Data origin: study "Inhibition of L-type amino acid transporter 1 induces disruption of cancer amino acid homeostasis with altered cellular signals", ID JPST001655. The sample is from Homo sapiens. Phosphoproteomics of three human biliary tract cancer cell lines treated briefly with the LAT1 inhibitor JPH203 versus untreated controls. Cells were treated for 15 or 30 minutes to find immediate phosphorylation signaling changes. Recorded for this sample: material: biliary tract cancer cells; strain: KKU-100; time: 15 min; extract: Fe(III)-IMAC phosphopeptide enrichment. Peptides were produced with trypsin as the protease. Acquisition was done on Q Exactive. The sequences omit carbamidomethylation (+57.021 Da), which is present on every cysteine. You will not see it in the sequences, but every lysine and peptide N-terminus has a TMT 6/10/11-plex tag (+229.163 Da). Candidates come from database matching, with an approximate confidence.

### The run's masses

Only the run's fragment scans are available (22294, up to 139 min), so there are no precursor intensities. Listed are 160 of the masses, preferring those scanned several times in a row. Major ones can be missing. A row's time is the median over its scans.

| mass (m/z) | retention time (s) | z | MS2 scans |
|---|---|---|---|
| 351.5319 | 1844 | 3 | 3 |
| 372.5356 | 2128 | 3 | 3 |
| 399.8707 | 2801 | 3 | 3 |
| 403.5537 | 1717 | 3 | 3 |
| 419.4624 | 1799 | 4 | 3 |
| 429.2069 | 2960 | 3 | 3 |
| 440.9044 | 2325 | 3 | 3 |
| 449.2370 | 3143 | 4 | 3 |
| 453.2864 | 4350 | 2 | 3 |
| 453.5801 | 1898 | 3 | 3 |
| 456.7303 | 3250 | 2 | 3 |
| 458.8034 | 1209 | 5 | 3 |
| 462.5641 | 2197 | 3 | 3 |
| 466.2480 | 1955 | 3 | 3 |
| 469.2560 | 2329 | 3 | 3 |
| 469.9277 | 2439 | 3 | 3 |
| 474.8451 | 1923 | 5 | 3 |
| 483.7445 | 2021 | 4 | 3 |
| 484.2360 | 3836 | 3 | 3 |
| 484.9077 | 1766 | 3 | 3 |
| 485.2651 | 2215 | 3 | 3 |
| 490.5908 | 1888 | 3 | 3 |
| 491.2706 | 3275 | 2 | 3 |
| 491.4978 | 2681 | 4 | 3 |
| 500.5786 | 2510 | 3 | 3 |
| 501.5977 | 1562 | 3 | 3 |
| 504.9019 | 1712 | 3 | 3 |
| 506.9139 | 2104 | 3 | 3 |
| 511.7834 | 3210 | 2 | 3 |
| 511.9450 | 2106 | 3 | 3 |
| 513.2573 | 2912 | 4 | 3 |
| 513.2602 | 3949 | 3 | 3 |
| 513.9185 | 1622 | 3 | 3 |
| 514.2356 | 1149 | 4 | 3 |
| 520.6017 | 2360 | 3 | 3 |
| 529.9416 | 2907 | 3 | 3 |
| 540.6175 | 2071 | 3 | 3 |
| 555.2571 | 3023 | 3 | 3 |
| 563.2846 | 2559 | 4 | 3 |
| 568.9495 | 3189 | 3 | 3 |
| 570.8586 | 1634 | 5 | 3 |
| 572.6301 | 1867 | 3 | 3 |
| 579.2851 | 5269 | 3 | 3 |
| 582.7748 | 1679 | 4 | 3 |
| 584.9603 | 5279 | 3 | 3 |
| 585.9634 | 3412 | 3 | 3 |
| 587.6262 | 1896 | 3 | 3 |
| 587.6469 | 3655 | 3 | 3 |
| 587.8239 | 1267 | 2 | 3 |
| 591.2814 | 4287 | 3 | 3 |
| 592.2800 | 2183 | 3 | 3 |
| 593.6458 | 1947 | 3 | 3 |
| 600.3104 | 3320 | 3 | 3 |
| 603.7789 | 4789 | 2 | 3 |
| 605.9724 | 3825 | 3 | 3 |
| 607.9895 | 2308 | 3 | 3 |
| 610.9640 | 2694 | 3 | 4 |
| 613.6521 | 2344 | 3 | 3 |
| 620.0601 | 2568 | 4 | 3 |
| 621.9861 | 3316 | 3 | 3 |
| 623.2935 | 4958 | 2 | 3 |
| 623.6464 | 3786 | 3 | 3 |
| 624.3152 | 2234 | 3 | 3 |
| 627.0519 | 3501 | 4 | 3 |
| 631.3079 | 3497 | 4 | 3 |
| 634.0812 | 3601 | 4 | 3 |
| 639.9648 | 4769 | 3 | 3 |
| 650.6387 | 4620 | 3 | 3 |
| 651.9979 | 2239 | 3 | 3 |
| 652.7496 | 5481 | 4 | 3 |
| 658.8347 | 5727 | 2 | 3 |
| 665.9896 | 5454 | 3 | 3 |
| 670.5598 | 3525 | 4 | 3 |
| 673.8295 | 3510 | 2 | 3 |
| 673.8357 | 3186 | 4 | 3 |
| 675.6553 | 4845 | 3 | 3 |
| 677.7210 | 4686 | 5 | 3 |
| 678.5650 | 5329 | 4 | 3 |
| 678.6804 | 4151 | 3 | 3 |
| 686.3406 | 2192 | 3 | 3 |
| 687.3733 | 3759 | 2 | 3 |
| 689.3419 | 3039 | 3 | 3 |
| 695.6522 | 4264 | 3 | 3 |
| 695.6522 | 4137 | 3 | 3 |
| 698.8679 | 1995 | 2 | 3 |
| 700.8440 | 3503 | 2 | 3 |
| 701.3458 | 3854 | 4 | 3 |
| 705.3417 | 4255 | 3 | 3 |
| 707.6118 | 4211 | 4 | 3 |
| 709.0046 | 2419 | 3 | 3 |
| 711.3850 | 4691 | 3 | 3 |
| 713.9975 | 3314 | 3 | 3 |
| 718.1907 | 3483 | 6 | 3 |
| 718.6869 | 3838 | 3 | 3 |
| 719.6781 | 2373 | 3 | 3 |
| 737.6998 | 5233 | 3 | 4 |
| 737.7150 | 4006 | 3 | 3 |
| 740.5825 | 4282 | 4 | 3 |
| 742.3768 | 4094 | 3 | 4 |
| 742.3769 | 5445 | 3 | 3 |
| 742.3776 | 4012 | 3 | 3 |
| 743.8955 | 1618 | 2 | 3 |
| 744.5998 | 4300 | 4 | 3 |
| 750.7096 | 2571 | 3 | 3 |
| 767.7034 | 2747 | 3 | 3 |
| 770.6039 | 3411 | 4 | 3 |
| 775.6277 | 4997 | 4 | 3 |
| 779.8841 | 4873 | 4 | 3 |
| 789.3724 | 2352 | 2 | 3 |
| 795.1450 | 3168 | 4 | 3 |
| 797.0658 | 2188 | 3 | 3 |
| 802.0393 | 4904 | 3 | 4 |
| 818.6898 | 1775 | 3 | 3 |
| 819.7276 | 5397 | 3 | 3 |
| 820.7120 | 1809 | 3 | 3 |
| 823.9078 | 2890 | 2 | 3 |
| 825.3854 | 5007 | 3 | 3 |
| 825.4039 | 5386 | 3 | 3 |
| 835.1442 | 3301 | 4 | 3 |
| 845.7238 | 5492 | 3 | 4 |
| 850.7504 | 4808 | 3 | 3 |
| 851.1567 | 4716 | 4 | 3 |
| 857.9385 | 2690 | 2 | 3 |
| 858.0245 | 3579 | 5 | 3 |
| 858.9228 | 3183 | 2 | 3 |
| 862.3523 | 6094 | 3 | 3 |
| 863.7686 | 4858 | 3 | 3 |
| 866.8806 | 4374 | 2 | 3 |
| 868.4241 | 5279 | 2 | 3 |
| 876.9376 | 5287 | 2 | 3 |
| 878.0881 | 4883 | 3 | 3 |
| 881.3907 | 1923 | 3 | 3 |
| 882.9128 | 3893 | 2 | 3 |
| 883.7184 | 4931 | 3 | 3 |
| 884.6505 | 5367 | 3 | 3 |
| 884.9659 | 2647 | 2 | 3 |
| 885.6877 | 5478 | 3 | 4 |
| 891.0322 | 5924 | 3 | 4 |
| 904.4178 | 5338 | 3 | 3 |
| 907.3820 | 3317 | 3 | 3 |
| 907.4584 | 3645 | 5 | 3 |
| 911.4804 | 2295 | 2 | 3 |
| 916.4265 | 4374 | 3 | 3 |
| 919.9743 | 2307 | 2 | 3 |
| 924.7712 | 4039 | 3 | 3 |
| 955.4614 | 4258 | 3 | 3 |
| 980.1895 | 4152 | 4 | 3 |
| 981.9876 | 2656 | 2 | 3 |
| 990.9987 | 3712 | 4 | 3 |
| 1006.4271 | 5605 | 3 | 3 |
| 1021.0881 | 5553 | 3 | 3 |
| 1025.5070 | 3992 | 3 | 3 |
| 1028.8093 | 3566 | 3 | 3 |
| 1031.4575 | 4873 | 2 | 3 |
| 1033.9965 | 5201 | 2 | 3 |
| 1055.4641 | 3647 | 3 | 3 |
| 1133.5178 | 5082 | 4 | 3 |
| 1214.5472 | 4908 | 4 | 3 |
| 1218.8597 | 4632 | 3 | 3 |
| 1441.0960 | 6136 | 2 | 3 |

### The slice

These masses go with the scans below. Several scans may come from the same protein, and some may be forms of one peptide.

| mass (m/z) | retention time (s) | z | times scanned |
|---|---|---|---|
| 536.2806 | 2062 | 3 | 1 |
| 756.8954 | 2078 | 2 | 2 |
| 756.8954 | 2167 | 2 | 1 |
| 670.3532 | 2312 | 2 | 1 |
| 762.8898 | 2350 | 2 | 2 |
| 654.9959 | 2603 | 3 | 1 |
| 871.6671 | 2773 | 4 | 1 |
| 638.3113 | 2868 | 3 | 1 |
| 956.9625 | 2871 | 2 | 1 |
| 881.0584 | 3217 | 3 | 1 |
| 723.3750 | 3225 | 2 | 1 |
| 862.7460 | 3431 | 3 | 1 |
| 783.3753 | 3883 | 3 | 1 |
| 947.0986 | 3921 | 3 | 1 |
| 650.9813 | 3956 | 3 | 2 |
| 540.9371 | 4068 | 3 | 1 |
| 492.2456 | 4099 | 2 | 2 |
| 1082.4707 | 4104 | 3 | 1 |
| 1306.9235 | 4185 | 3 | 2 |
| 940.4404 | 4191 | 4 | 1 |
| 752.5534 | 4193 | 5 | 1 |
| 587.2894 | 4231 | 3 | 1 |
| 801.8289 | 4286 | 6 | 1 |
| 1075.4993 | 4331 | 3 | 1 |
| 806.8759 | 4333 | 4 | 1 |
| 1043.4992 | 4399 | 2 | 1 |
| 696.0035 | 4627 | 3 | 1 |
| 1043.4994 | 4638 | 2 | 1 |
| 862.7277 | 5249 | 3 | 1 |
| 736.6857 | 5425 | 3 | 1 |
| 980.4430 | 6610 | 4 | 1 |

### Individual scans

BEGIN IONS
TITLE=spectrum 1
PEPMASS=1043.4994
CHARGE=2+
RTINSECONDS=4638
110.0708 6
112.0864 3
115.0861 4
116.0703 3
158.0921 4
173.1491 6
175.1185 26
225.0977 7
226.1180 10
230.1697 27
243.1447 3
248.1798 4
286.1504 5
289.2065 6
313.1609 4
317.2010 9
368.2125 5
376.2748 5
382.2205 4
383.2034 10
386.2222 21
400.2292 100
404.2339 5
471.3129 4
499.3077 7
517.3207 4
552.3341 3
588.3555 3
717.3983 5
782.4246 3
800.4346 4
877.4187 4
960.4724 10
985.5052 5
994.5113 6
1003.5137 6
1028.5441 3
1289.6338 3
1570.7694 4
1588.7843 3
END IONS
Interpretation: SSLAET(+79.97)LDSTGSLDPQR (0.99)
Fragment assignments: immonium R-NH3 112.0864; y1-NH3 158.0921; y1 175.1185; PQ internal 226.1180; tag ion 230.1697; y2-NH3 286.1504; a1 289.2065; b1 317.2010; y3-H2O 382.2205; y3-NH3 383.2034; b2-H2O 386.2222; y3 400.2292; b2 404.2339; b3-H2O 499.3077; b3 517.3207; b4 588.3555; b5 717.3983; b6-H3PO4 800.4346; y9 960.4724; parent-H3PO4 2+ 994.5113; b8-H3PO4 1028.5441; b14-H3PO4 1588.7843

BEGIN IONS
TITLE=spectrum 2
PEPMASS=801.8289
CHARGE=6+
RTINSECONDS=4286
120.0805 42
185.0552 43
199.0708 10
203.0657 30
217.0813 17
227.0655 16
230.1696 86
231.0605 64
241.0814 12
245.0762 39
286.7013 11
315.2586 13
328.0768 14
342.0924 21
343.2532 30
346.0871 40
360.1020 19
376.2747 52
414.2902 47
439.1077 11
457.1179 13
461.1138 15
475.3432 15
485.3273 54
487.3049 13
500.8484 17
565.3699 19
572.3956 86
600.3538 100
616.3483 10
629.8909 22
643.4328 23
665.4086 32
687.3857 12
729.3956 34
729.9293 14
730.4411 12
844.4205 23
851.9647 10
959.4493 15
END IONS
Interpretation: LAADEDDDDDDEEDDDEDDDDDDFDDEEAEEKAPVK (0.90)
Fragment assignments: immonium F 120.0805; DD-CO internal 203.0657; DE-CO internal 217.0813; DE-H2O internal 227.0655; tag ion 230.1696; DD internal 231.0605; DE internal 245.0762; y3 2+ 286.7013; a1 315.2586; DED-H2O internal 342.0924; b1 343.2532; DDD internal 346.0871; DED internal 360.1020; y1 376.2747; b2 414.2902; DDDD internal 461.1138; y2 475.3432; b3 485.3273; EK internal 487.3049; y5 2+ 500.8484; y6 2+ 565.3699; y3 572.3956; b4 600.3538; EEK internal 616.3483; y7 2+ 629.8909; y4 643.4328; y8 2+ 665.4086; AEEK internal 687.3857; b5 729.3956; y9 2+ 729.9293; b6 844.4205; y11 2+ 851.9647; b7 959.4493

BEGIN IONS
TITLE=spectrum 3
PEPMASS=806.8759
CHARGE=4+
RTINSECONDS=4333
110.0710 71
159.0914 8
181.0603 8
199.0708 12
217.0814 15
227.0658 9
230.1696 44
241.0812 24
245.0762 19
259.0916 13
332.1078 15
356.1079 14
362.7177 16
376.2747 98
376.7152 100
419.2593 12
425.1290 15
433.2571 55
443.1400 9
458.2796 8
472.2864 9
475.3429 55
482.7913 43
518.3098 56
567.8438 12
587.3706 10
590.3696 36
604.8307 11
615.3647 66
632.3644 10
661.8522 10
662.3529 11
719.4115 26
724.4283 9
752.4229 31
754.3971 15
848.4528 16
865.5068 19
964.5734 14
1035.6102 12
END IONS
Interpretation: ISGQHLVAVEEDAES(+79.97)EDEEEEDVK (0.99)
Fragment assignments: immonium H 110.0710; ED-CO internal 217.0814; ED-H2O internal 227.0658; tag ion 230.1696; EE-H2O internal 241.0812; ED internal 245.0762; EE internal 259.0916; y1 376.2747; b5 2+ 376.7152; b6 2+ 433.2571; y2 475.3429; b7 2+ 482.7913; b8 2+ 518.3098; b9 2+ 567.8438; a4 587.3706; y3 590.3696; b4 615.3647; b10 2+ 632.3644; y4 719.4115; a5 724.4283; b5 752.4229; b12 2+ 754.3971; y5 848.4528; b6 865.5068; b7 964.5734; b8 1035.6102

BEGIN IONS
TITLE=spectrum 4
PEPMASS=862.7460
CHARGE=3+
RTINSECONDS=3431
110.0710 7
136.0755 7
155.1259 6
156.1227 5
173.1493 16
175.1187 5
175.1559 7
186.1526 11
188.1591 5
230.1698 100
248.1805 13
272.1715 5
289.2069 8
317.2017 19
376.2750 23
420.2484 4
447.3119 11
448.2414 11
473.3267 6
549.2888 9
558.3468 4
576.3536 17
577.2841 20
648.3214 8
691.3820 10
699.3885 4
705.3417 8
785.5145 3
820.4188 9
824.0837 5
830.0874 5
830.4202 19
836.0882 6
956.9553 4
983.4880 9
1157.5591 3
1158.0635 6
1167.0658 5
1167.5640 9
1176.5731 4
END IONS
Interpretation: SMEAGSS(+79.97)TEGKYEDEAK (0.40); alternatively SMEAGS(+79.97)STEGKYEDEAK (0.40); alternatively SMEAGSST(+79.97)EGKYEDEAK (0.20)
Same sequence; the site is what is uncertain.
Fragment assignments (top candidate): immonium Y 136.0755; tag ion 230.1698; a1 289.2069; b1 317.2017; y1 376.2750; a2 420.2484; y2 447.3119; b2 448.2414; a3 549.2888; y3-H2O 558.3468; y3 576.3536; b3 577.2841; b4 648.3214; y4 691.3820; y8 2+ 699.3885; b5 705.3417; y5 820.4188; parent-H3PO4 3+ 830.0874; b14-H3PO4 2+ 956.9553; y6 983.4880

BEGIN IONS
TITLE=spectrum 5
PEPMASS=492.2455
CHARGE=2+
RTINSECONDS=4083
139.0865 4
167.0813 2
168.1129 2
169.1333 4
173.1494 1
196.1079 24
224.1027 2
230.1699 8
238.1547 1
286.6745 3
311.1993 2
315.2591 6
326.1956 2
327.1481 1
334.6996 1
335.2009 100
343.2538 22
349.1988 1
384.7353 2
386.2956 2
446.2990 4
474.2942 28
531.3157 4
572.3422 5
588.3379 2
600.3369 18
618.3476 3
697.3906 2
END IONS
Interpretation: LMGS(+79.97)PVA (0.99)
Fragment assignments: tag ion 230.1699; a1 315.2591; b1 343.2538; a2 446.2990; b2 474.2942; b3 531.3157; b4-H3PO4 600.3369; b5-H3PO4 697.3906

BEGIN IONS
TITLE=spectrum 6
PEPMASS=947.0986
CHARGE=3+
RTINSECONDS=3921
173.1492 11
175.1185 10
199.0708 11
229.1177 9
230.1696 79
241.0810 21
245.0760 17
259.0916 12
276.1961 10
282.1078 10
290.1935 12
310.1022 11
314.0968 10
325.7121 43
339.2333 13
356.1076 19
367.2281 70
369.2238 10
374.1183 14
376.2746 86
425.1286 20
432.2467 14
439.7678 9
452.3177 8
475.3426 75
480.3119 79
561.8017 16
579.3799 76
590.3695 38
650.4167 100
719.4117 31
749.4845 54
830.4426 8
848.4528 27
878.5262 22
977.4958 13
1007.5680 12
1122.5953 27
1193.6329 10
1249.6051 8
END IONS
Relative to scan 3, this peptide measures about 385.20 Da lighter. The peaks in common include scan 3's y1, y2, y3, y4 and y5. Moved by the same mass, divided by the ion's charge: scan 3's b5 to 367.2281 (b1 here), b6 to 480.3119 (b2 here), b7 to 579.3799 (b3 here), b7 2+ to 290.1935 (b3 2+ here), b8 to 650.4167 (b4 here).
Interpretation: HLVAVEEDAES(+79.97)EDEEEEDVK (0.99)
Fragment assignments: VE internal 229.1177; tag ion 230.1696; EE-H2O internal 241.0810; ED internal 245.0760; EE internal 259.0916; b3 2+ 290.1935; b4 2+ 325.7121; a1 339.2333; EED-H2O internal 356.1076; b1 367.2281; EED internal 374.1183; y1 376.2746; b6 2+ 439.7678; a2 452.3177; y2 475.3426; b2 480.3119; b8 2+ 561.8017; b3 579.3799; y3 590.3695; b4 650.4167; y4 719.4117; b5 749.4845; y5-H2O 830.4426; y5 848.4528; b6 878.5262; y6 977.4958; b7 1007.5680; b8 1122.5953; b9 1193.6329

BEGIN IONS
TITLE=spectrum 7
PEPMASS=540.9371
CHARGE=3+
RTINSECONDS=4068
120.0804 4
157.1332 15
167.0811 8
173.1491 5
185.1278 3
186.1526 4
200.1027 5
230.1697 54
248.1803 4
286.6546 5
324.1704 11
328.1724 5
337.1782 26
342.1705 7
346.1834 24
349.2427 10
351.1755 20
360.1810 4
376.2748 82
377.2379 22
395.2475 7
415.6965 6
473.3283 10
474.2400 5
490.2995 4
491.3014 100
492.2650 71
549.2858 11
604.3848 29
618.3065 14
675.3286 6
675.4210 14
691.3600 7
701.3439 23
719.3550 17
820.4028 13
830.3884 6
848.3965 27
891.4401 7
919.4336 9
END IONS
Interpretation: FN(+0.98)GST(+79.97)EALDK (0.70); alternatively anything else (0.30)
Fragment assignments: immonium F 120.0804; AL-CO internal 157.1332; AL internal 185.1278; tag ion 230.1697; a1 349.2427; y1 376.2748; b1 377.2379; y2 491.3014; b2 492.2650; b3 549.2858; y3 604.3848; b4-H2O 618.3065; y4 675.4210; b5-H3PO4 719.3550; b6-H3PO4 848.3965; b7-H3PO4 919.4336

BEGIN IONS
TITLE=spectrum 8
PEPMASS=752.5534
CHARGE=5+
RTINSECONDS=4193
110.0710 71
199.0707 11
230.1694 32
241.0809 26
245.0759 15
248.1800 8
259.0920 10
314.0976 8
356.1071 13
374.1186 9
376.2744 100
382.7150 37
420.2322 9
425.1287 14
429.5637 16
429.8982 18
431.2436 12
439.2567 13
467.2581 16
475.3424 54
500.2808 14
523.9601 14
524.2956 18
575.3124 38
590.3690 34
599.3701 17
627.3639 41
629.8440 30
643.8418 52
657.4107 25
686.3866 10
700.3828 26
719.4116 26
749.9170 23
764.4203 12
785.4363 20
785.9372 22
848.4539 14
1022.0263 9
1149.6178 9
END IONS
Against scan 3, this peptide measures about 534.26 Da heavier. Shared peaks include that scan's y1, y2, y3, y4 and y5. Shifted by that mass, divided by the ion's charge: that scan's b4 to 1149.6178 (b10 here), b5 2+ to 643.8418 (b11 2+ here), b6 2+ to 700.3828 (b12 2+ here), b7 2+ to 749.9170 (b13 2+ here), b8 2+ to 785.4363 (b14 2+ here).
Interpretation: GSGPVHISGQHLVAVEEDAES(+79.97)EDEEEEDVK (0.90)
Fragment assignments: immonium H 110.0710; tag ion 230.1694; EE-H2O internal 241.0809; ED internal 245.0759; EE internal 259.0920; EED-H2O internal 356.1071; EED internal 374.1186; y1 376.2744; b6 2+ 382.7150; b11 3+ 429.5637; b11 3+ isotope 429.8982; b3 431.2436; b7 2+ 439.2567; b12 3+ 467.2581; y2 475.3424; b13 3+ 500.2808; b14 3+ 523.9601; b14 3+ isotope 524.2956; b10 2+ 575.3124; y3 590.3690; a5 599.3701; b5 627.3639; b11 2+ 643.8418; b12 2+ 700.3828; y4 719.4116; b13 2+ 749.9170; b6 764.4203; b14 2+ 785.4363; b14 2+ isotope 785.9372; y5 848.4539; b10 1149.6178

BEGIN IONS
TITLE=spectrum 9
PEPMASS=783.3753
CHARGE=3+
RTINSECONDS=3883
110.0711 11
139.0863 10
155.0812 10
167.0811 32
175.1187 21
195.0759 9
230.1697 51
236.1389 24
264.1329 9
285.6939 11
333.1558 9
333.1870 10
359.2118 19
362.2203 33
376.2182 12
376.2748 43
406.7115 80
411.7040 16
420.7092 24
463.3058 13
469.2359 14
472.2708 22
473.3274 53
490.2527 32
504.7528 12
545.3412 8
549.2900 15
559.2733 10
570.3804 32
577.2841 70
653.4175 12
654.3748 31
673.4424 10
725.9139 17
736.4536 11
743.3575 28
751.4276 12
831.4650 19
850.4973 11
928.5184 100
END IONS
Interpretation: EMSPS(+79.97)PPAAQDPGGTALVSAR (0.90)
Fragment assignments: y1 175.1187; tag ion 230.1697; y3 333.1870; b1 359.2118; b2 490.2527; y5 545.3412; a3 549.2900; b3-H2O 559.2733; b3 577.2841; b5-H3PO4 743.3575; y9 831.4650; y10 928.5184

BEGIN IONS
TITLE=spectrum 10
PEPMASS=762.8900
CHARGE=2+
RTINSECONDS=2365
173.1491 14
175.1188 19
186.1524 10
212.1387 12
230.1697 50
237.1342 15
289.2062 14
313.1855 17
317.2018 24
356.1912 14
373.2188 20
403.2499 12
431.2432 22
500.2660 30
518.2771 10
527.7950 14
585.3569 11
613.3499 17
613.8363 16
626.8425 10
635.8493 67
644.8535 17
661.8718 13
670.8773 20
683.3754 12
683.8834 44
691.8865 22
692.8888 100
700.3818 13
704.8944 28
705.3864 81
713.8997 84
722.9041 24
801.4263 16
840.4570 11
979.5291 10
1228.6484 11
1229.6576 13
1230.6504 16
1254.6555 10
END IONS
Interpretation: SNSLS(+79.97)TPRPTR (0.50); alternatively SNSLST(+79.97)PRPTR (0.50)
Same sequence; the site is what is uncertain.
Fragment assignments (top candidate): y1 175.1188; tag ion 230.1697; a1 289.2062; b1 317.2018; y3-NH3 356.1912; y3 373.2188; a2 403.2499; b2 431.2432; b3-H2O 500.2660; b3 518.2771; b8-H3PO4 2+ 527.7950; b4-H2O 613.3499; b10-H3PO4 2+ 626.8425; b5-H3PO4 700.3818; parent-H3PO4 2+ 713.8997; b6-H3PO4 801.4263

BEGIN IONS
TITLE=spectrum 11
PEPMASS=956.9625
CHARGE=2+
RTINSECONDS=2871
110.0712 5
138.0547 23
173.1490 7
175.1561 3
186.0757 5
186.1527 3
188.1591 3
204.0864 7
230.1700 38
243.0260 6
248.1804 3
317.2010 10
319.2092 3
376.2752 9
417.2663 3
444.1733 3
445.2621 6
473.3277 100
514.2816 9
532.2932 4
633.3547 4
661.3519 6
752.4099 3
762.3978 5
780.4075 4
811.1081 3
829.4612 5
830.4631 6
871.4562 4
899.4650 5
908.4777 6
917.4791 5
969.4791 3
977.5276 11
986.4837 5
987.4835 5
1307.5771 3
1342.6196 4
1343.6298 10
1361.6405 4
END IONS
Interpretation: SQSFTHS(+79.97)PSGDPK (0.98)
Fragment assignments: immonium H 110.0712; tag ion 230.1700; b1 317.2010; y1 376.2752; a2 417.2663; b2 445.2621; y2 473.3277; b3-H2O 514.2816; b3 532.2932; b4-H2O 661.3519; a5 752.4099; b5-H2O 762.3978; b5 780.4075; y6 829.4612; b6-H2O 899.4650; b7-H3PO4 986.4837; b7-H3PO4 isotope 987.4835; b11-H3PO4 1342.6196

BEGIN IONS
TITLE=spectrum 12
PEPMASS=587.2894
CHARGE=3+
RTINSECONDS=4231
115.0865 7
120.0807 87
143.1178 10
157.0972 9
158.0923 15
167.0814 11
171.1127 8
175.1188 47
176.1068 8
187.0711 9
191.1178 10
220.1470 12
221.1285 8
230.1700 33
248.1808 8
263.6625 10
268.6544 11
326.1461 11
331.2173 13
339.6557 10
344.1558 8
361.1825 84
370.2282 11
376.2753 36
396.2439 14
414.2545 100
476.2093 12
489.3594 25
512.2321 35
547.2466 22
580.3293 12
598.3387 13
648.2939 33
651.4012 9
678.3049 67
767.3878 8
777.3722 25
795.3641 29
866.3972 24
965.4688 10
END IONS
Interpretation: TT(+79.97)PSVVAFTADGER (0.99)
Fragment assignments: immonium F 120.0807; VA-CO internal 143.1178; y1-NH3 158.0923; VA internal 171.1127; y1 175.1188; AD internal 187.0711; tag ion 230.1700; b1 331.2173; y3-NH3 344.1558; y3 361.1825; b2-H3PO4 414.2545; y4 476.2093; b2 512.2321; y5 547.2466; b4-H3PO4 598.3387; y6 648.2939; b4-H2O 678.3049; b5-H2O 777.3722; y7 795.3641; y8 866.3972; y9 965.4688

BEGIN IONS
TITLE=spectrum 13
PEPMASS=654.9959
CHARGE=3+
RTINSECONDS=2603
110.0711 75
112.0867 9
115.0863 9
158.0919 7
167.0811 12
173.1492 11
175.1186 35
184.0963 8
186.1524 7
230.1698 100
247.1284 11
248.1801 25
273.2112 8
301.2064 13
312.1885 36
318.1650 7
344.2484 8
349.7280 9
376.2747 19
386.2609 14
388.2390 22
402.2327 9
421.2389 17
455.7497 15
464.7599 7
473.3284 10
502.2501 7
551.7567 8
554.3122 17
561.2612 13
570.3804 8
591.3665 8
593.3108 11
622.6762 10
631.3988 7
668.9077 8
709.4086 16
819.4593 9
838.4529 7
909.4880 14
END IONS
Interpretation: ASPS(+79.97)PPAHAEHGGVLAR (0.98)
Fragment assignments: immonium H 110.0711; immonium R-NH3 112.0867; y1-NH3 158.0919; y1 175.1186; tag ion 230.1698; a1 273.2112; b1 301.2064; b2 388.2390; b4-H3PO4 554.3122; y7 709.4086; b7-H3PO4 819.4593; y8 838.4529; y9 909.4880

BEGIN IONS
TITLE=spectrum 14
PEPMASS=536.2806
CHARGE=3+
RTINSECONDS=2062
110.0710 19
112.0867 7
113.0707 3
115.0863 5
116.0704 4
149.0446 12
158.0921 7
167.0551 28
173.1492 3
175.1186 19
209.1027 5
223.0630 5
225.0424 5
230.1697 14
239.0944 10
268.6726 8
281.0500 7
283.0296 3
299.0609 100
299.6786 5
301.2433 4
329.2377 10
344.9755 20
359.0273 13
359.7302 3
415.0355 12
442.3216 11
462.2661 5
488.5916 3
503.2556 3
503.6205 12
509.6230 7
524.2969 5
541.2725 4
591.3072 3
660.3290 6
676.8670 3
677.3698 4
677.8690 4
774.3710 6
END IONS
Interpretation: VIHRNS(+79.97)EVSTR (0.99)
Fragment assignments: immonium H 110.0710; immonium R-NH3 112.0867; y1-NH3 158.0921; y1 175.1186; tag ion 230.1697; a1 301.2433; b1 329.2377; b4-NH3 2+ 359.7302; b2 442.3216; y4 462.2661; parent-H3PO4 3+ 503.6205; b7-H3PO4 2+ 524.2969; y5 591.3072; y6-H3PO4 660.3290; y7-H3PO4 774.3710

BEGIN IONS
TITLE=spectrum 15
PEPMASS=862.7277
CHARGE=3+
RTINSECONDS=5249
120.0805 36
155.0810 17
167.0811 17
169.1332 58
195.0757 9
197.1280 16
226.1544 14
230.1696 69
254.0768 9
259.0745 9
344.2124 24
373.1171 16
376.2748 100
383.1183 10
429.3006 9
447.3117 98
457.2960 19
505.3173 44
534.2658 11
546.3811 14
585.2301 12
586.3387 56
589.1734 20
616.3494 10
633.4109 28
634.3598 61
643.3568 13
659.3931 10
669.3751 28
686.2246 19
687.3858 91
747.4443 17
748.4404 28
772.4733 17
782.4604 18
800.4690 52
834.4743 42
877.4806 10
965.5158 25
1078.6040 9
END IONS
Interpretation: NLETLPS(+79.97)FS(+79.97)SDEEDSVAK (0.40); alternatively NLETLPS(+79.97)FSS(+79.97)DEEDSVAK (0.40); alternatively NLETLPSFS(+79.97)S(+79.97)DEEDSVAK (0.15)
Same sequence; the site is what is uncertain.
Fragment assignments (top candidate): immonium F 120.0805; tag ion 230.1696; b1 344.2124; y1 376.2748; a2 429.3006; y2 447.3117; b2 457.2960; y3 546.3811; b3 586.3387; y4 633.4109; a4 659.3931; b4-H2O 669.3751; b4 687.3858; y5 748.4404; a5 772.4733; b5-H2O 782.4604; b5 800.4690; y6 877.4806

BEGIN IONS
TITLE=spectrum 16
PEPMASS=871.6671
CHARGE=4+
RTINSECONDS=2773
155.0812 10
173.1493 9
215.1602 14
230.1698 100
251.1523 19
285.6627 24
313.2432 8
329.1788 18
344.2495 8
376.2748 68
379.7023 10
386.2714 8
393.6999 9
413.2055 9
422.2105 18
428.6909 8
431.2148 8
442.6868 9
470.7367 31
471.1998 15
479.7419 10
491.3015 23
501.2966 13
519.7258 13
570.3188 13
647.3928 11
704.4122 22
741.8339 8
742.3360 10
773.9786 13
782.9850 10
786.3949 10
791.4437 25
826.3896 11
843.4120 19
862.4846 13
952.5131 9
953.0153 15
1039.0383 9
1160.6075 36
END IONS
Interpretation: RDS(+79.97)SEGPPGSEGDGGGQSKPSNASGGVDK (0.90); alternatively RDSS(+79.97)EGPPGSEGDGGGQSKPSNASGGVDK (0.05)
Same sequence; the site is what is uncertain.
Fragment assignments (top candidate): GP internal 155.0812; tag ion 230.1698; b2 2+ 251.1523; b3-H3PO4 2+ 285.6627; b4-H3PO4 2+ 329.1788; y1 376.2748; b1 386.2714; b5-H3PO4 2+ 393.6999; b6-H3PO4 2+ 422.2105; b5 2+ 442.6868; b7-H3PO4 2+ 470.7367; b6 2+ 471.1998; y2 491.3015; b2 501.2966; b7 2+ 519.7258; b3-H3PO4 570.3188; y4 647.3928; y5 704.4122; b13-H3PO4 2+ 741.8339; b13-H3PO4 2+ isotope 742.3360; b5-H3PO4 786.3949; y6 791.4437; b6-H3PO4 843.4120; y7 862.4846; y16 2+ 952.5131; y16 2+ isotope 953.0153; y10 1160.6075

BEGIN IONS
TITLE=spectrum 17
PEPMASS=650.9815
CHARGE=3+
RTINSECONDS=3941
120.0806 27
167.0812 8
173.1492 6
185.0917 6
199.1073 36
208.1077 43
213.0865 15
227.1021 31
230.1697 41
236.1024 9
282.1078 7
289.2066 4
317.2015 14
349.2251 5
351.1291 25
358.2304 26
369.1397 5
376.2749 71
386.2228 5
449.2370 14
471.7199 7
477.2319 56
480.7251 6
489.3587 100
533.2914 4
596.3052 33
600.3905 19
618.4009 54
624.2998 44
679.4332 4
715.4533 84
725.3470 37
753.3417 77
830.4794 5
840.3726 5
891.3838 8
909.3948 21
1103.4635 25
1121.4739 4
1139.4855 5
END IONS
Interpretation: no confident match

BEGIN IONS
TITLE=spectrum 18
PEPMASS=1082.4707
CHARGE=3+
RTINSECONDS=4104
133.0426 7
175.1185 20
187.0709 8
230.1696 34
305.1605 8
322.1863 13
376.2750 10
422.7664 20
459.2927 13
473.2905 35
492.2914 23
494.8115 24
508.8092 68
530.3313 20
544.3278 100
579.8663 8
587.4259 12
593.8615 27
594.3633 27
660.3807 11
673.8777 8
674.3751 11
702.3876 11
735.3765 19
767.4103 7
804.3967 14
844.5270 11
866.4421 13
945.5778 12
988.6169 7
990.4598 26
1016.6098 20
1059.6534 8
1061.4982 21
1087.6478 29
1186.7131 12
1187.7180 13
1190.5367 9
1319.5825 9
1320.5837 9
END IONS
Interpretation: KQETAAVCGET(+79.97)DEEAGES(+79.97)GGEGIFR (0.99)
Fragment assignments: immonium C(cam) 133.0426; y1 175.1185; GE internal 187.0709; tag ion 230.1696; y2-NH3 305.1605; y2 322.1863; b3 2+ 422.7664; b4 2+ 473.2905; y4 492.2914; b5 2+ 508.8092; b6 2+ 544.3278; b1 587.4259; b7 2+ 593.8615; b7 2+ isotope 594.3633; b8 2+ 673.8777; b8 2+ isotope 674.3751; b9 2+ 702.3876; y7 735.3765; y8-H3PO4 804.3967; b3 844.5270; b4 945.5778; a5 988.6169; y10-H3PO4 990.4598; b5 1016.6098; a6 1059.6534; y11-H3PO4 1061.4982; b6 1087.6478; b7 1186.7131; b7 isotope 1187.7180; y12-H3PO4 1190.5367; y13-H3PO4 1319.5825; y13-H3PO4 isotope 1320.5837

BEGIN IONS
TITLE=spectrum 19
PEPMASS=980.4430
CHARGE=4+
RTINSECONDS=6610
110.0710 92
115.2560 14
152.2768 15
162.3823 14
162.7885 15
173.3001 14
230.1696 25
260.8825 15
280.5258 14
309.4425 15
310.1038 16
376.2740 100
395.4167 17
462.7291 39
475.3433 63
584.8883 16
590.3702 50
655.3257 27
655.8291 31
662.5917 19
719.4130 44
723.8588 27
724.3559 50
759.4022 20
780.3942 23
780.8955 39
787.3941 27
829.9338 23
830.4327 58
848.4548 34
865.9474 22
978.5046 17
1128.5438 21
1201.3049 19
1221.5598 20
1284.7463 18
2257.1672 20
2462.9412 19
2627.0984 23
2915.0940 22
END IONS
Against scan 8, the neutral mass is about 160.01 Da heavier. Shared peaks include that scan's y1, y2, y3, y4 and y5. Moved by the same mass, divided by the ion's charge: scan 8's b5 to 787.3941 (b6 here), b6 2+ to 462.7291 (b7 2+ here), b10 2+ to 655.3257 (b11 2+ here), b11 2+ to 723.8588 (b12 2+ here), b12 2+ to 780.3942 (b13 2+ here).
Interpretation: CGSGPVHISGQHLVAVEEDAES(+79.97)EDEEEEDVK (0.90)
Fragment assignments: immonium H 110.0710; tag ion 230.1696; y1 376.2740; b7 2+ 462.7291; y2 475.3433; y3 590.3702; b11 2+ 655.3257; b11 2+ isotope 655.8291; y4 719.4130; b12 2+ 723.8588; a6 759.4022; b13 2+ 780.3942; b13 2+ isotope 780.8955; b6 787.3941; b14 2+ 829.9338; y5 848.4548; b20-NH3 2+ 1128.5438; y8 1221.5598

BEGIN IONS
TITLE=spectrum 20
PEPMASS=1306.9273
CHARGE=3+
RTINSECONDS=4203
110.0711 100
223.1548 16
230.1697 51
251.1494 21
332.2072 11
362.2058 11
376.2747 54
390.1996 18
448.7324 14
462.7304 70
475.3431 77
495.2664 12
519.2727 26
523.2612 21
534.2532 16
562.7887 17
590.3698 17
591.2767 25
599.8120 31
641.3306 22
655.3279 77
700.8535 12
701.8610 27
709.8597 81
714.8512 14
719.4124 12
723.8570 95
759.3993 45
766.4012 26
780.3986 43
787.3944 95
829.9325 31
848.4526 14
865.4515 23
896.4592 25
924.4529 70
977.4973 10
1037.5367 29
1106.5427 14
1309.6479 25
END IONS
The same neutral mass as scan 19, in a different charge state, but 40 min earlier. Shared peaks include that scan's b12 2+, b13 2+, b14 2+, y1, y2, y3, y4 and y5.
Interpretation: CGSGPVHISGQHLVAVEEDAES(+79.97)EDEEEEDVK (0.99)
Fragment assignments: immonium H 110.0711; HI-CO internal 223.1548; tag ion 230.1697; HI internal 251.1494; a1 362.2058; y1 376.2747; b1 390.1996; b7 2+ 462.7304; y2 475.3431; b8 2+ 519.2727; b3 534.2532; b9 2+ 562.7887; y3 590.3698; b4 591.2767; b11 2+ 655.3279; b12-H2O 2+ 714.8512; y4 719.4124; b12 2+ 723.8570; a6 759.3993; b13 2+ 780.3986; b6 787.3944; b14 2+ 829.9325; y5 848.4526; b15 2+ 865.4515; a7 896.4592; b7 924.4529; y6 977.4973; b8 1037.5367; y7 1106.5427; b11 1309.6479

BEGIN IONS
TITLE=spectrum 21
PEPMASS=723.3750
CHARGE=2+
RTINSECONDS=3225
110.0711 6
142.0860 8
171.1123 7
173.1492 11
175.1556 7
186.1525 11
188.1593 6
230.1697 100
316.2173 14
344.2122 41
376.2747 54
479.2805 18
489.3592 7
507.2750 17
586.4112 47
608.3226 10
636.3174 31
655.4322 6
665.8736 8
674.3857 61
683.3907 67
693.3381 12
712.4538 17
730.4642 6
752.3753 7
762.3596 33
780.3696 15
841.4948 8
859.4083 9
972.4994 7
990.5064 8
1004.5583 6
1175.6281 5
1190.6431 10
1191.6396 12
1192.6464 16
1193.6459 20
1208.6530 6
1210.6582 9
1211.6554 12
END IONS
Interpretation: NYEGS(+79.97)PIK (0.99)
Fragment assignments: tag ion 230.1697; a1 316.2173; b1 344.2122; y1 376.2747; a2 479.2805; y2 489.3592; b2 507.2750; y3 586.4112; a3 608.3226; b3 636.3174; y4-H3PO4 655.4322; parent-H3PO4 2+ 674.3857; b4 693.3381; y5-H3PO4 712.4538; b5-H3PO4 762.3596; y6-H3PO4 841.4948; b6-H3PO4 859.4083; b7-H3PO4 972.4994; y7-H3PO4 1004.5583

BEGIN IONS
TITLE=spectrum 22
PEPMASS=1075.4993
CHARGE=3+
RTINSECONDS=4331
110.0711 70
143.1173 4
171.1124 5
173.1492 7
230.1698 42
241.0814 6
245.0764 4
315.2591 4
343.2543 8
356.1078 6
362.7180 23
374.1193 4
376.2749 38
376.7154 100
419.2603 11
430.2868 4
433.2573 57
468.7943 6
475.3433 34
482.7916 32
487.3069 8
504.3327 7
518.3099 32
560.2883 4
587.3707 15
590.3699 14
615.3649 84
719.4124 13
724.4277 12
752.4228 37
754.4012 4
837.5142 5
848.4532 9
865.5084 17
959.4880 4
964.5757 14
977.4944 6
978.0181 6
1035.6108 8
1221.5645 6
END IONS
The same neutral mass as scan 3, at another charge and at about the same time. The peaks in common include that scan's b8, b8 2+, b12 2+, y1, y2, y3, y4 and y5.
Interpretation: ISGQHLVAVEEDAES(+79.97)EDEEEEDVK (0.99)
Fragment assignments: immonium H 110.0711; VA-CO internal 143.1173; VA internal 171.1124; tag ion 230.1698; ED internal 245.0764; a1 315.2591; b1 343.2543; EED-H2O internal 356.1078; EED internal 374.1193; y1 376.2749; b5 2+ 376.7154; b2 430.2868; b6 2+ 433.2573; y2 475.3433; b7 2+ 482.7916; b3 487.3069; b8 2+ 518.3099; a4 587.3707; y3 590.3699; b4 615.3649; y4 719.4124; a5 724.4277; b5 752.4228; b12 2+ 754.4012; a6 837.5142; y5 848.4532; b6 865.5084; y6-H2O 959.4880; b7 964.5757; y6 977.4944; b8 1035.6108; y8 1221.5645

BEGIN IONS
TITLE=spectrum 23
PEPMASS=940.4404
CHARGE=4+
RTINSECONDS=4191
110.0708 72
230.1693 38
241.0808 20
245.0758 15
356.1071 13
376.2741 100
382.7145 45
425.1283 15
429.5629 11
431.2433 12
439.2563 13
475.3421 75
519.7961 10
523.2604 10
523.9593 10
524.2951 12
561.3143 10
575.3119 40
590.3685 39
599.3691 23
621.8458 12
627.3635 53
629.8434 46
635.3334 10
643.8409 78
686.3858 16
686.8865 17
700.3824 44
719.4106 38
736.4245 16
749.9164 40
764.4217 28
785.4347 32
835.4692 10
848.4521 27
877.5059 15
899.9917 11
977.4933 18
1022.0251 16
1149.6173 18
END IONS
The same neutral mass as scan 8, at another charge and at about the same time. Shared peaks include scan 8's b13 2+, b14 2+, b14 3+, y1, y2, y3, y4 and y5.
Interpretation: GSGPVHISGQHLVAVEEDAES(+79.97)EDEEEEDVK (0.99)
Fragment assignments: immonium H 110.0708; tag ion 230.1693; ED internal 245.0758; y1 376.2741; b6 2+ 382.7145; b11 3+ 429.5629; b3 431.2433; b7 2+ 439.2563; y2 475.3421; b14 3+ 523.9593; b14 3+ isotope 524.2951; b10 2+ 575.3119; y3 590.3685; a5 599.3691; b5 627.3635; b11-NH3 2+ 635.3334; b11 2+ 643.8409; b12 2+ 700.3824; y4 719.4106; a6 736.4245; b13 2+ 749.9164; b6 764.4217; b14 2+ 785.4347; y5 848.4521; b7 877.5059; y6 977.4933; b10 1149.6173

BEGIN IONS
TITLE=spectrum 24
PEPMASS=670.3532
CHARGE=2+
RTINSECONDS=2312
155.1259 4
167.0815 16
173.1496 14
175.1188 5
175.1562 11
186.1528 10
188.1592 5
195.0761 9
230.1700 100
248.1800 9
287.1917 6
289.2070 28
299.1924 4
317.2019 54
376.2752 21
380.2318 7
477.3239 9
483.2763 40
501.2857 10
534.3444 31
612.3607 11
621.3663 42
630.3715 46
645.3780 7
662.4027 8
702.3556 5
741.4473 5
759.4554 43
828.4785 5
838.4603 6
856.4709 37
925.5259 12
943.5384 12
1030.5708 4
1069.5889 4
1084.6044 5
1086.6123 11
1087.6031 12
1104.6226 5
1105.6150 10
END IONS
Interpretation: SPS(+79.97)PQGTK (0.98)
Fragment assignments: tag ion 230.1700; a1 289.2070; b1 317.2019; y1 376.2752; y5 2+ 380.2318; y2 477.3239; b3-H3PO4 483.2763; y3 534.3444; parent-H3PO4 2+ 621.3663; y4-NH3 645.3780; y4 662.4027; y5-H2O 741.4473; y5 759.4554; y6-H3PO4 828.4785; y7-H3PO4 925.5259

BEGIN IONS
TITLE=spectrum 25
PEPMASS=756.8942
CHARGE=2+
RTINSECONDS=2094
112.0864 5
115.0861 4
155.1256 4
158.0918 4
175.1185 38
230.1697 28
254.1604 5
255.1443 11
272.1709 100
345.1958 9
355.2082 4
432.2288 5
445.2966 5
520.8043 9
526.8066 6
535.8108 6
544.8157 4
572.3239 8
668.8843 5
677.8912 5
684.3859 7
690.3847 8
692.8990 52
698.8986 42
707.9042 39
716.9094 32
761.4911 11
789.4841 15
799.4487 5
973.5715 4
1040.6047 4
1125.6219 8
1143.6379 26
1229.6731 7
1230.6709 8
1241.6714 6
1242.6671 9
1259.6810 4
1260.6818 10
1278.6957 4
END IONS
Interpretation: DSKPSST(+79.97)PR (0.95)
Fragment assignments: immonium R-NH3 112.0864; y1-NH3 158.0918; y1 175.1185; tag ion 230.1697; y2-H2O 254.1604; y2-NH3 255.1443; y2 272.1709; b1 345.1958; y3-H3PO4 355.2082; b2 432.2288; SK internal 445.2966; y8-H3PO4 2+ 535.8108; b7-H3PO4 2+ 572.3239; parent-H3PO4 2+ 707.9042; a3 761.4911; b3 789.4841; b5 973.5715; b7-H3PO4 1143.6379

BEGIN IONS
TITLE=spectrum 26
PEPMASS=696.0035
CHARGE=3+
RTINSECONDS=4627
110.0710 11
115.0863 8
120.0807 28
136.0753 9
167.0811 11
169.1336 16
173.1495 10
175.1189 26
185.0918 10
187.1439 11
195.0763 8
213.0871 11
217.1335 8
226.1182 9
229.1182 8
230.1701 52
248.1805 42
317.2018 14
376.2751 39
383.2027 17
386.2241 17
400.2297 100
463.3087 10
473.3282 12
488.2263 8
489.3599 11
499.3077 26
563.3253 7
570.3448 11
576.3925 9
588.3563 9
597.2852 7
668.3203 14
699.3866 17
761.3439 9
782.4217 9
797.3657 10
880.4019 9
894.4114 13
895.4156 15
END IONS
Same neutral mass as scan 1, in a different charge state and at about the same time. A modification may sit on another residue here, which would move the fragments between the two sites. Shared peaks include scan 1's b1, y1 and y3.
Interpretation: SS(+79.97)LAETLDSTGSLDPQR (0.85); alternatively anything else (0.15)
Fragment assignments: y1 175.1189; tag ion 230.1701; b1 317.2018; y3-NH3 383.2027; b2-H3PO4 386.2241; y3 400.2297; b3-H3PO4 499.3077; b4-H3PO4 570.3448; b3 597.2852; b4 668.3203; b5-H3PO4 699.3866; b5 797.3657; b6-H2O 880.4019

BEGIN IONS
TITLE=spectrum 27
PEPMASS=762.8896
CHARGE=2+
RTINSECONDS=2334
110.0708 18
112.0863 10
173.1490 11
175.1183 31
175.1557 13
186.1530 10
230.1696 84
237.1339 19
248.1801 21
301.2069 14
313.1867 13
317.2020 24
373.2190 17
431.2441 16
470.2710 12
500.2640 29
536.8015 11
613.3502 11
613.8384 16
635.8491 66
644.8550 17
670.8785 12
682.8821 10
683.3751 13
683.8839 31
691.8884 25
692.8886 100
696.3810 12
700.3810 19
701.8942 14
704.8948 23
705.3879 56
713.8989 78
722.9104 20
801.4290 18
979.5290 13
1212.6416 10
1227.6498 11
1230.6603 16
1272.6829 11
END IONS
Interpretation: SNS(+79.97)LSTPRPTR (0.35); alternatively SNSLST(+79.97)PRPTR (0.30); alternatively SNSLS(+79.97)TPRPTR (0.25); alternatively SNSLSTPRPT(+79.97)R (0.05)
Same sequence; the site is what is uncertain.
Fragment assignments (top candidate): immonium R-NH3 112.0863; y1 175.1183; tag ion 230.1696; b1 317.2020; y3 373.2190; b2 431.2441; b3-H3PO4 500.2640; b4-H3PO4 613.3502; b5-H3PO4 700.3810; parent-H3PO4 2+ 713.8989; b6-H3PO4 801.4290

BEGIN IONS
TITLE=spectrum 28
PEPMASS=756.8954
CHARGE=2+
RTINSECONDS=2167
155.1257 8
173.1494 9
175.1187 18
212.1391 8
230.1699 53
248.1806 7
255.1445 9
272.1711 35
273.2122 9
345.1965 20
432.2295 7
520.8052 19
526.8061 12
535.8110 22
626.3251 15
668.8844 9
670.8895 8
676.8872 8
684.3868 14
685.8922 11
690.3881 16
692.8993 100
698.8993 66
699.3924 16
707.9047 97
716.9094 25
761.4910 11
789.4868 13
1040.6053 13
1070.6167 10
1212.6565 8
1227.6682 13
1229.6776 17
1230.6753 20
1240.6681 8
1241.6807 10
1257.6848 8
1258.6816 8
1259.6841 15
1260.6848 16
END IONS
The same precursor as scan 25. Shared peaks include scan 25's b1, b2, b3, y1 and y2.
Interpretation: DSKPSST(+79.97)PR (0.60); alternatively DSKPSS(+79.97)TPR (0.20); alternatively DSKPS(+79.97)STPR (0.20)
Same sequence; the site is what is uncertain.
Fragment assignments (top candidate): y1 175.1187; tag ion 230.1699; y2-NH3 255.1445; y2 272.1711; b1 345.1965; b2 432.2295; y8-H3PO4 2+ 535.8110; y6-H3PO4 626.3251; parent-H3PO4 2+ 707.9047; a3 761.4910; b3 789.4868; y8-H3PO4 1070.6167

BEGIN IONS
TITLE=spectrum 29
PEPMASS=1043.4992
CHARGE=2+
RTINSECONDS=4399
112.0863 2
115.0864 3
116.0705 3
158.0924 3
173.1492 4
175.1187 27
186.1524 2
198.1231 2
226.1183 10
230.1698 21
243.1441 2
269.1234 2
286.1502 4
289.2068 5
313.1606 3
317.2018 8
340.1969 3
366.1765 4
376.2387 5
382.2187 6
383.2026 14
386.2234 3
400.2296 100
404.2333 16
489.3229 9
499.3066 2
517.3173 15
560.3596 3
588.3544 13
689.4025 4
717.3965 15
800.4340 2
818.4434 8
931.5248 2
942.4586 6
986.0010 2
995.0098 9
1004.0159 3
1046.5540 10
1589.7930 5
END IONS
Interpretation: SSLAETLDS(+79.97)TGSLDPQR (0.40); alternatively SSLAETLDSTGS(+79.97)LDPQR (0.35); alternatively SSLAETLDST(+79.97)GSLDPQR (0.25)
Same sequence; the site is what is uncertain.
Fragment assignments (top candidate): immonium R-NH3 112.0863; y1-NH3 158.0924; y1 175.1187; PQ-CO internal 198.1231; PQ internal 226.1183; tag ion 230.1698; y2-NH3 286.1502; a1 289.2068; b1 317.2018; a2 376.2387; y3-H2O 382.2187; y3-NH3 383.2026; b2-H2O 386.2234; y3 400.2296; b2 404.2333; a3 489.3229; b3-H2O 499.3066; b3 517.3173; a4 560.3596; b4 588.3544; a5 689.4025; b5 717.3965; b6-H2O 800.4340; b6 818.4434; b7 931.5248; y9-H3PO4 942.4586; b8 1046.5540

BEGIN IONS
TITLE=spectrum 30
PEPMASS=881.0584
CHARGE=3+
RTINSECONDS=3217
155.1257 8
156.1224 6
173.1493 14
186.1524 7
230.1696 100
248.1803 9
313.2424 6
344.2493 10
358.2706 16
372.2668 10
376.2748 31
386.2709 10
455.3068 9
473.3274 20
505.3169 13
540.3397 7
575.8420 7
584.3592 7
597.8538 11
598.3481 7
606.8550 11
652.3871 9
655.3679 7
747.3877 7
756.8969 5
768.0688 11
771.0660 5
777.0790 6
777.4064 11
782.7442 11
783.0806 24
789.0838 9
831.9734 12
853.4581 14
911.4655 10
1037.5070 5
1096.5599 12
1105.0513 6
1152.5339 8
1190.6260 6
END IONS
Interpretation: unassigned

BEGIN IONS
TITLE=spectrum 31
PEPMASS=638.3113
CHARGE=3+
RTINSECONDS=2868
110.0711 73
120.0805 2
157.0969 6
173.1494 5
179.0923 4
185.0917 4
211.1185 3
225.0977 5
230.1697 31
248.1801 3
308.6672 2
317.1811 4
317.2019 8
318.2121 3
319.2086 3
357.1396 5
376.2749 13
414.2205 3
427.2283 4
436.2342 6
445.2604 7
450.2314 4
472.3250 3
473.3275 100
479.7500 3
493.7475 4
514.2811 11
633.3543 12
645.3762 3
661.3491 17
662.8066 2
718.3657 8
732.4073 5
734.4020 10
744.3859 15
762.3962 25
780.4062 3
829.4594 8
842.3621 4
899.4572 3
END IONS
Same neutral mass as scan 11, in a different charge state and at about the same time. A modification may sit on another residue here, which would move the fragments between the two sites. The peaks in common include that scan's b1, b2, y1, y2 and y6.
Interpretation: SQS(+79.97)FTHSPSGDPK (0.95)
Fragment assignments: immonium H 110.0711; immonium F 120.0805; SP-CO internal 157.0969; SP internal 185.0917; HS internal 225.0977; tag ion 230.1697; b1 317.2019; PSGD internal 357.1396; y1 376.2749; b2 445.2604; b6-H3PO4 2+ 450.2314; y2 473.3275; b7-H3PO4 2+ 493.7475; b3-H3PO4 514.2811; y4 645.3762; b4-H3PO4 661.3491; y5 732.4073; b5-H3PO4 762.3962; y6 829.4594; b5-H2O 842.3621; b6-H3PO4 899.4572

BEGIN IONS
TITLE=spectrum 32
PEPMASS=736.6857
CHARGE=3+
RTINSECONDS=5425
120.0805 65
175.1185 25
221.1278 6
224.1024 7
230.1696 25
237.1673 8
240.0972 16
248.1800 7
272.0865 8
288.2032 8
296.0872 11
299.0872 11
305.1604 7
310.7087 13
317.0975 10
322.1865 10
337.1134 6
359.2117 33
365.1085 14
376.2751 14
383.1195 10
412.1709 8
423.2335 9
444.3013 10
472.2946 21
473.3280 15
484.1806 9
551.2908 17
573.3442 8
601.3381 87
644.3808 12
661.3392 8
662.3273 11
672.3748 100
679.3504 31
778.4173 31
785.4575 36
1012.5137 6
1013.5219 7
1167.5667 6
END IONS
Interpretation: EIEAIES(+79.97)DSFVQQTFR (0.95); alternatively EIEAIESDS(+79.97)FVQQTFR (0.05)
Same sequence; the site is what is uncertain.
Fragment assignments (top candidate): immonium F 120.0805; y1 175.1185; tag ion 230.1696; y2-NH3 305.1604; y2 322.1865; b1 359.2117; y3 423.2335; a2 444.3013; b2 472.2946; y4 551.2908; a3 573.3442; b3 601.3381; a4 644.3808; y5-H2O 661.3392; y5-NH3 662.3273; b4 672.3748; y5 679.3504; y6 778.4173; b5 785.4575; y8 1012.5137; y8 isotope 1013.5219

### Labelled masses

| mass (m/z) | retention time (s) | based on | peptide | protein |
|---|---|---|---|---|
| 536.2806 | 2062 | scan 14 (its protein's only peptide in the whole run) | VIHRNS(+79.97)EVSTR | TIAM1 (rests on one peptide) |
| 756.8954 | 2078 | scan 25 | DSKPSST(+79.97)PR | NPM1 |
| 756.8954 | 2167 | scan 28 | DSKPSST(+79.97)PR (site uncertain) | NPM1 |
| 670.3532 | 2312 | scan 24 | SPS(+79.97)PQGTK | PRR12 |
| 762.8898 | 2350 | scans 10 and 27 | SNSLS(+79.97)TPRPTR (site uncertain) | CEP170B |
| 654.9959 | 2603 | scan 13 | ASPS(+79.97)PPAHAEHGGVLAR | ULK1 |
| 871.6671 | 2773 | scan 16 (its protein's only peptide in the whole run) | RDS(+79.97)SEGPPGSEGDGGGQSKPSNASGGVDK (site uncertain) | SNRK (rests on one peptide) |
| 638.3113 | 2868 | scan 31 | SQS(+79.97)FTHSPSGDPK | CEP170B |
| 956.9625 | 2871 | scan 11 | SQSFTHS(+79.97)PSGDPK | CEP170B |
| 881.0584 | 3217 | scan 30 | unlabelled | - |
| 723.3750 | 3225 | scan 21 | NYEGS(+79.97)PIK | NPM1 |
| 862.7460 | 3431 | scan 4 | SMEAGSS(+79.97)TEGKYEDEAK (site uncertain) | SLC23A2 |
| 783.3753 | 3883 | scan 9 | EMSPS(+79.97)PPAAQDPGGTALVSAR | CEP170B |
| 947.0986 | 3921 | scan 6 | HLVAVEEDAES(+79.97)EDEEEEDVK | NPM1 |
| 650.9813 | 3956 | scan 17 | unlabelled | - |
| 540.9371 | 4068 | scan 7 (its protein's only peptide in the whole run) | FN(+0.98)GST(+79.97)EALDK (uncertain) | PPP1R9B, if the peptide is right (rests on one peptide) |
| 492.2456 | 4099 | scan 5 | LMGS(+79.97)PVA | RSRC1 |
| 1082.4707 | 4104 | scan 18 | KQETAAVCGET(+79.97)DEEAGES(+79.97)GGEGIFR | PRR12 |
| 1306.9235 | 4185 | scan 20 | CGSGPVHISGQHLVAVEEDAES(+79.97)EDEEEEDVK | NPM1 |
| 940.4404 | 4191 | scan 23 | GSGPVHISGQHLVAVEEDAES(+79.97)EDEEEEDVK | NPM1 |
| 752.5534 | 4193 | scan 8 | GSGPVHISGQHLVAVEEDAES(+79.97)EDEEEEDVK | NPM1 |
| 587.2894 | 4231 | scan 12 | TT(+79.97)PSVVAFTADGER | HSPA9 |
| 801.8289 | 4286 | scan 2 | LAADEDDDDDDEEDDDEDDDDDDFDDEEAEEKAPVK | NPM1 |
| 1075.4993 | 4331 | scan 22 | ISGQHLVAVEEDAES(+79.97)EDEEEEDVK | NPM1 |
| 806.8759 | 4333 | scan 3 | ISGQHLVAVEEDAES(+79.97)EDEEEEDVK | NPM1 |
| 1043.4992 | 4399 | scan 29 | SSLAETLDS(+79.97)TGSLDPQR (site uncertain) | SLC23A2 |
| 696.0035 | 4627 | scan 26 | SS(+79.97)LAETLDSTGSLDPQR | SLC23A2 |
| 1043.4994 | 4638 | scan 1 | SSLAET(+79.97)LDSTGSLDPQR | SLC23A2 |
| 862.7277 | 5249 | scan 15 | NLETLPS(+79.97)FS(+79.97)SDEEDSVAK (site uncertain) | PRR12 |
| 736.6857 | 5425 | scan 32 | EIEAIES(+79.97)DSFVQQTFR (site uncertain) | RSRC1 |
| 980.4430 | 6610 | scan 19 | CGSGPVHISGQHLVAVEEDAES(+79.97)EDEEEEDVK | NPM1 |

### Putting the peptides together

- Scans 1, 4, 26 and 29: 2 peptides of Solute carrier family 23 member 2 (SLC23A2, Q9UGH3). These scans cover residues 12-28 and 70-86 of its 650 residues.
- Scans 2, 3, 6, 8, 19, 20, 21, 22, 23, 25 and 28: 7 peptides of Nucleophosmin (NPM1, P06748). These scans cover residues 66-73, 104-134, 158-193 and 213-221 of its 294 residues.
- Scans 5 and 32: 2 peptides of Serine/Arginine-related protein 53 (RSRC1, Q96IZ7). These scans cover residues 231-246 and 328-334 of its 334 residues.
- Scans 9, 10, 11, 27 and 31: 3 peptides of Centrosomal protein of 170 kDa protein B (CEP170B, Q9Y4F5). These scans cover residues 419-431, 984-1004 and 1112-1122 of its 1589 residues.
- Scans 15, 18 and 24: 3 peptides of Proline-rich protein 12 (PRR12, Q9ULL5). These scans cover residues 915-922, 1373-1390 and 1551-1575 of its 2036 residues.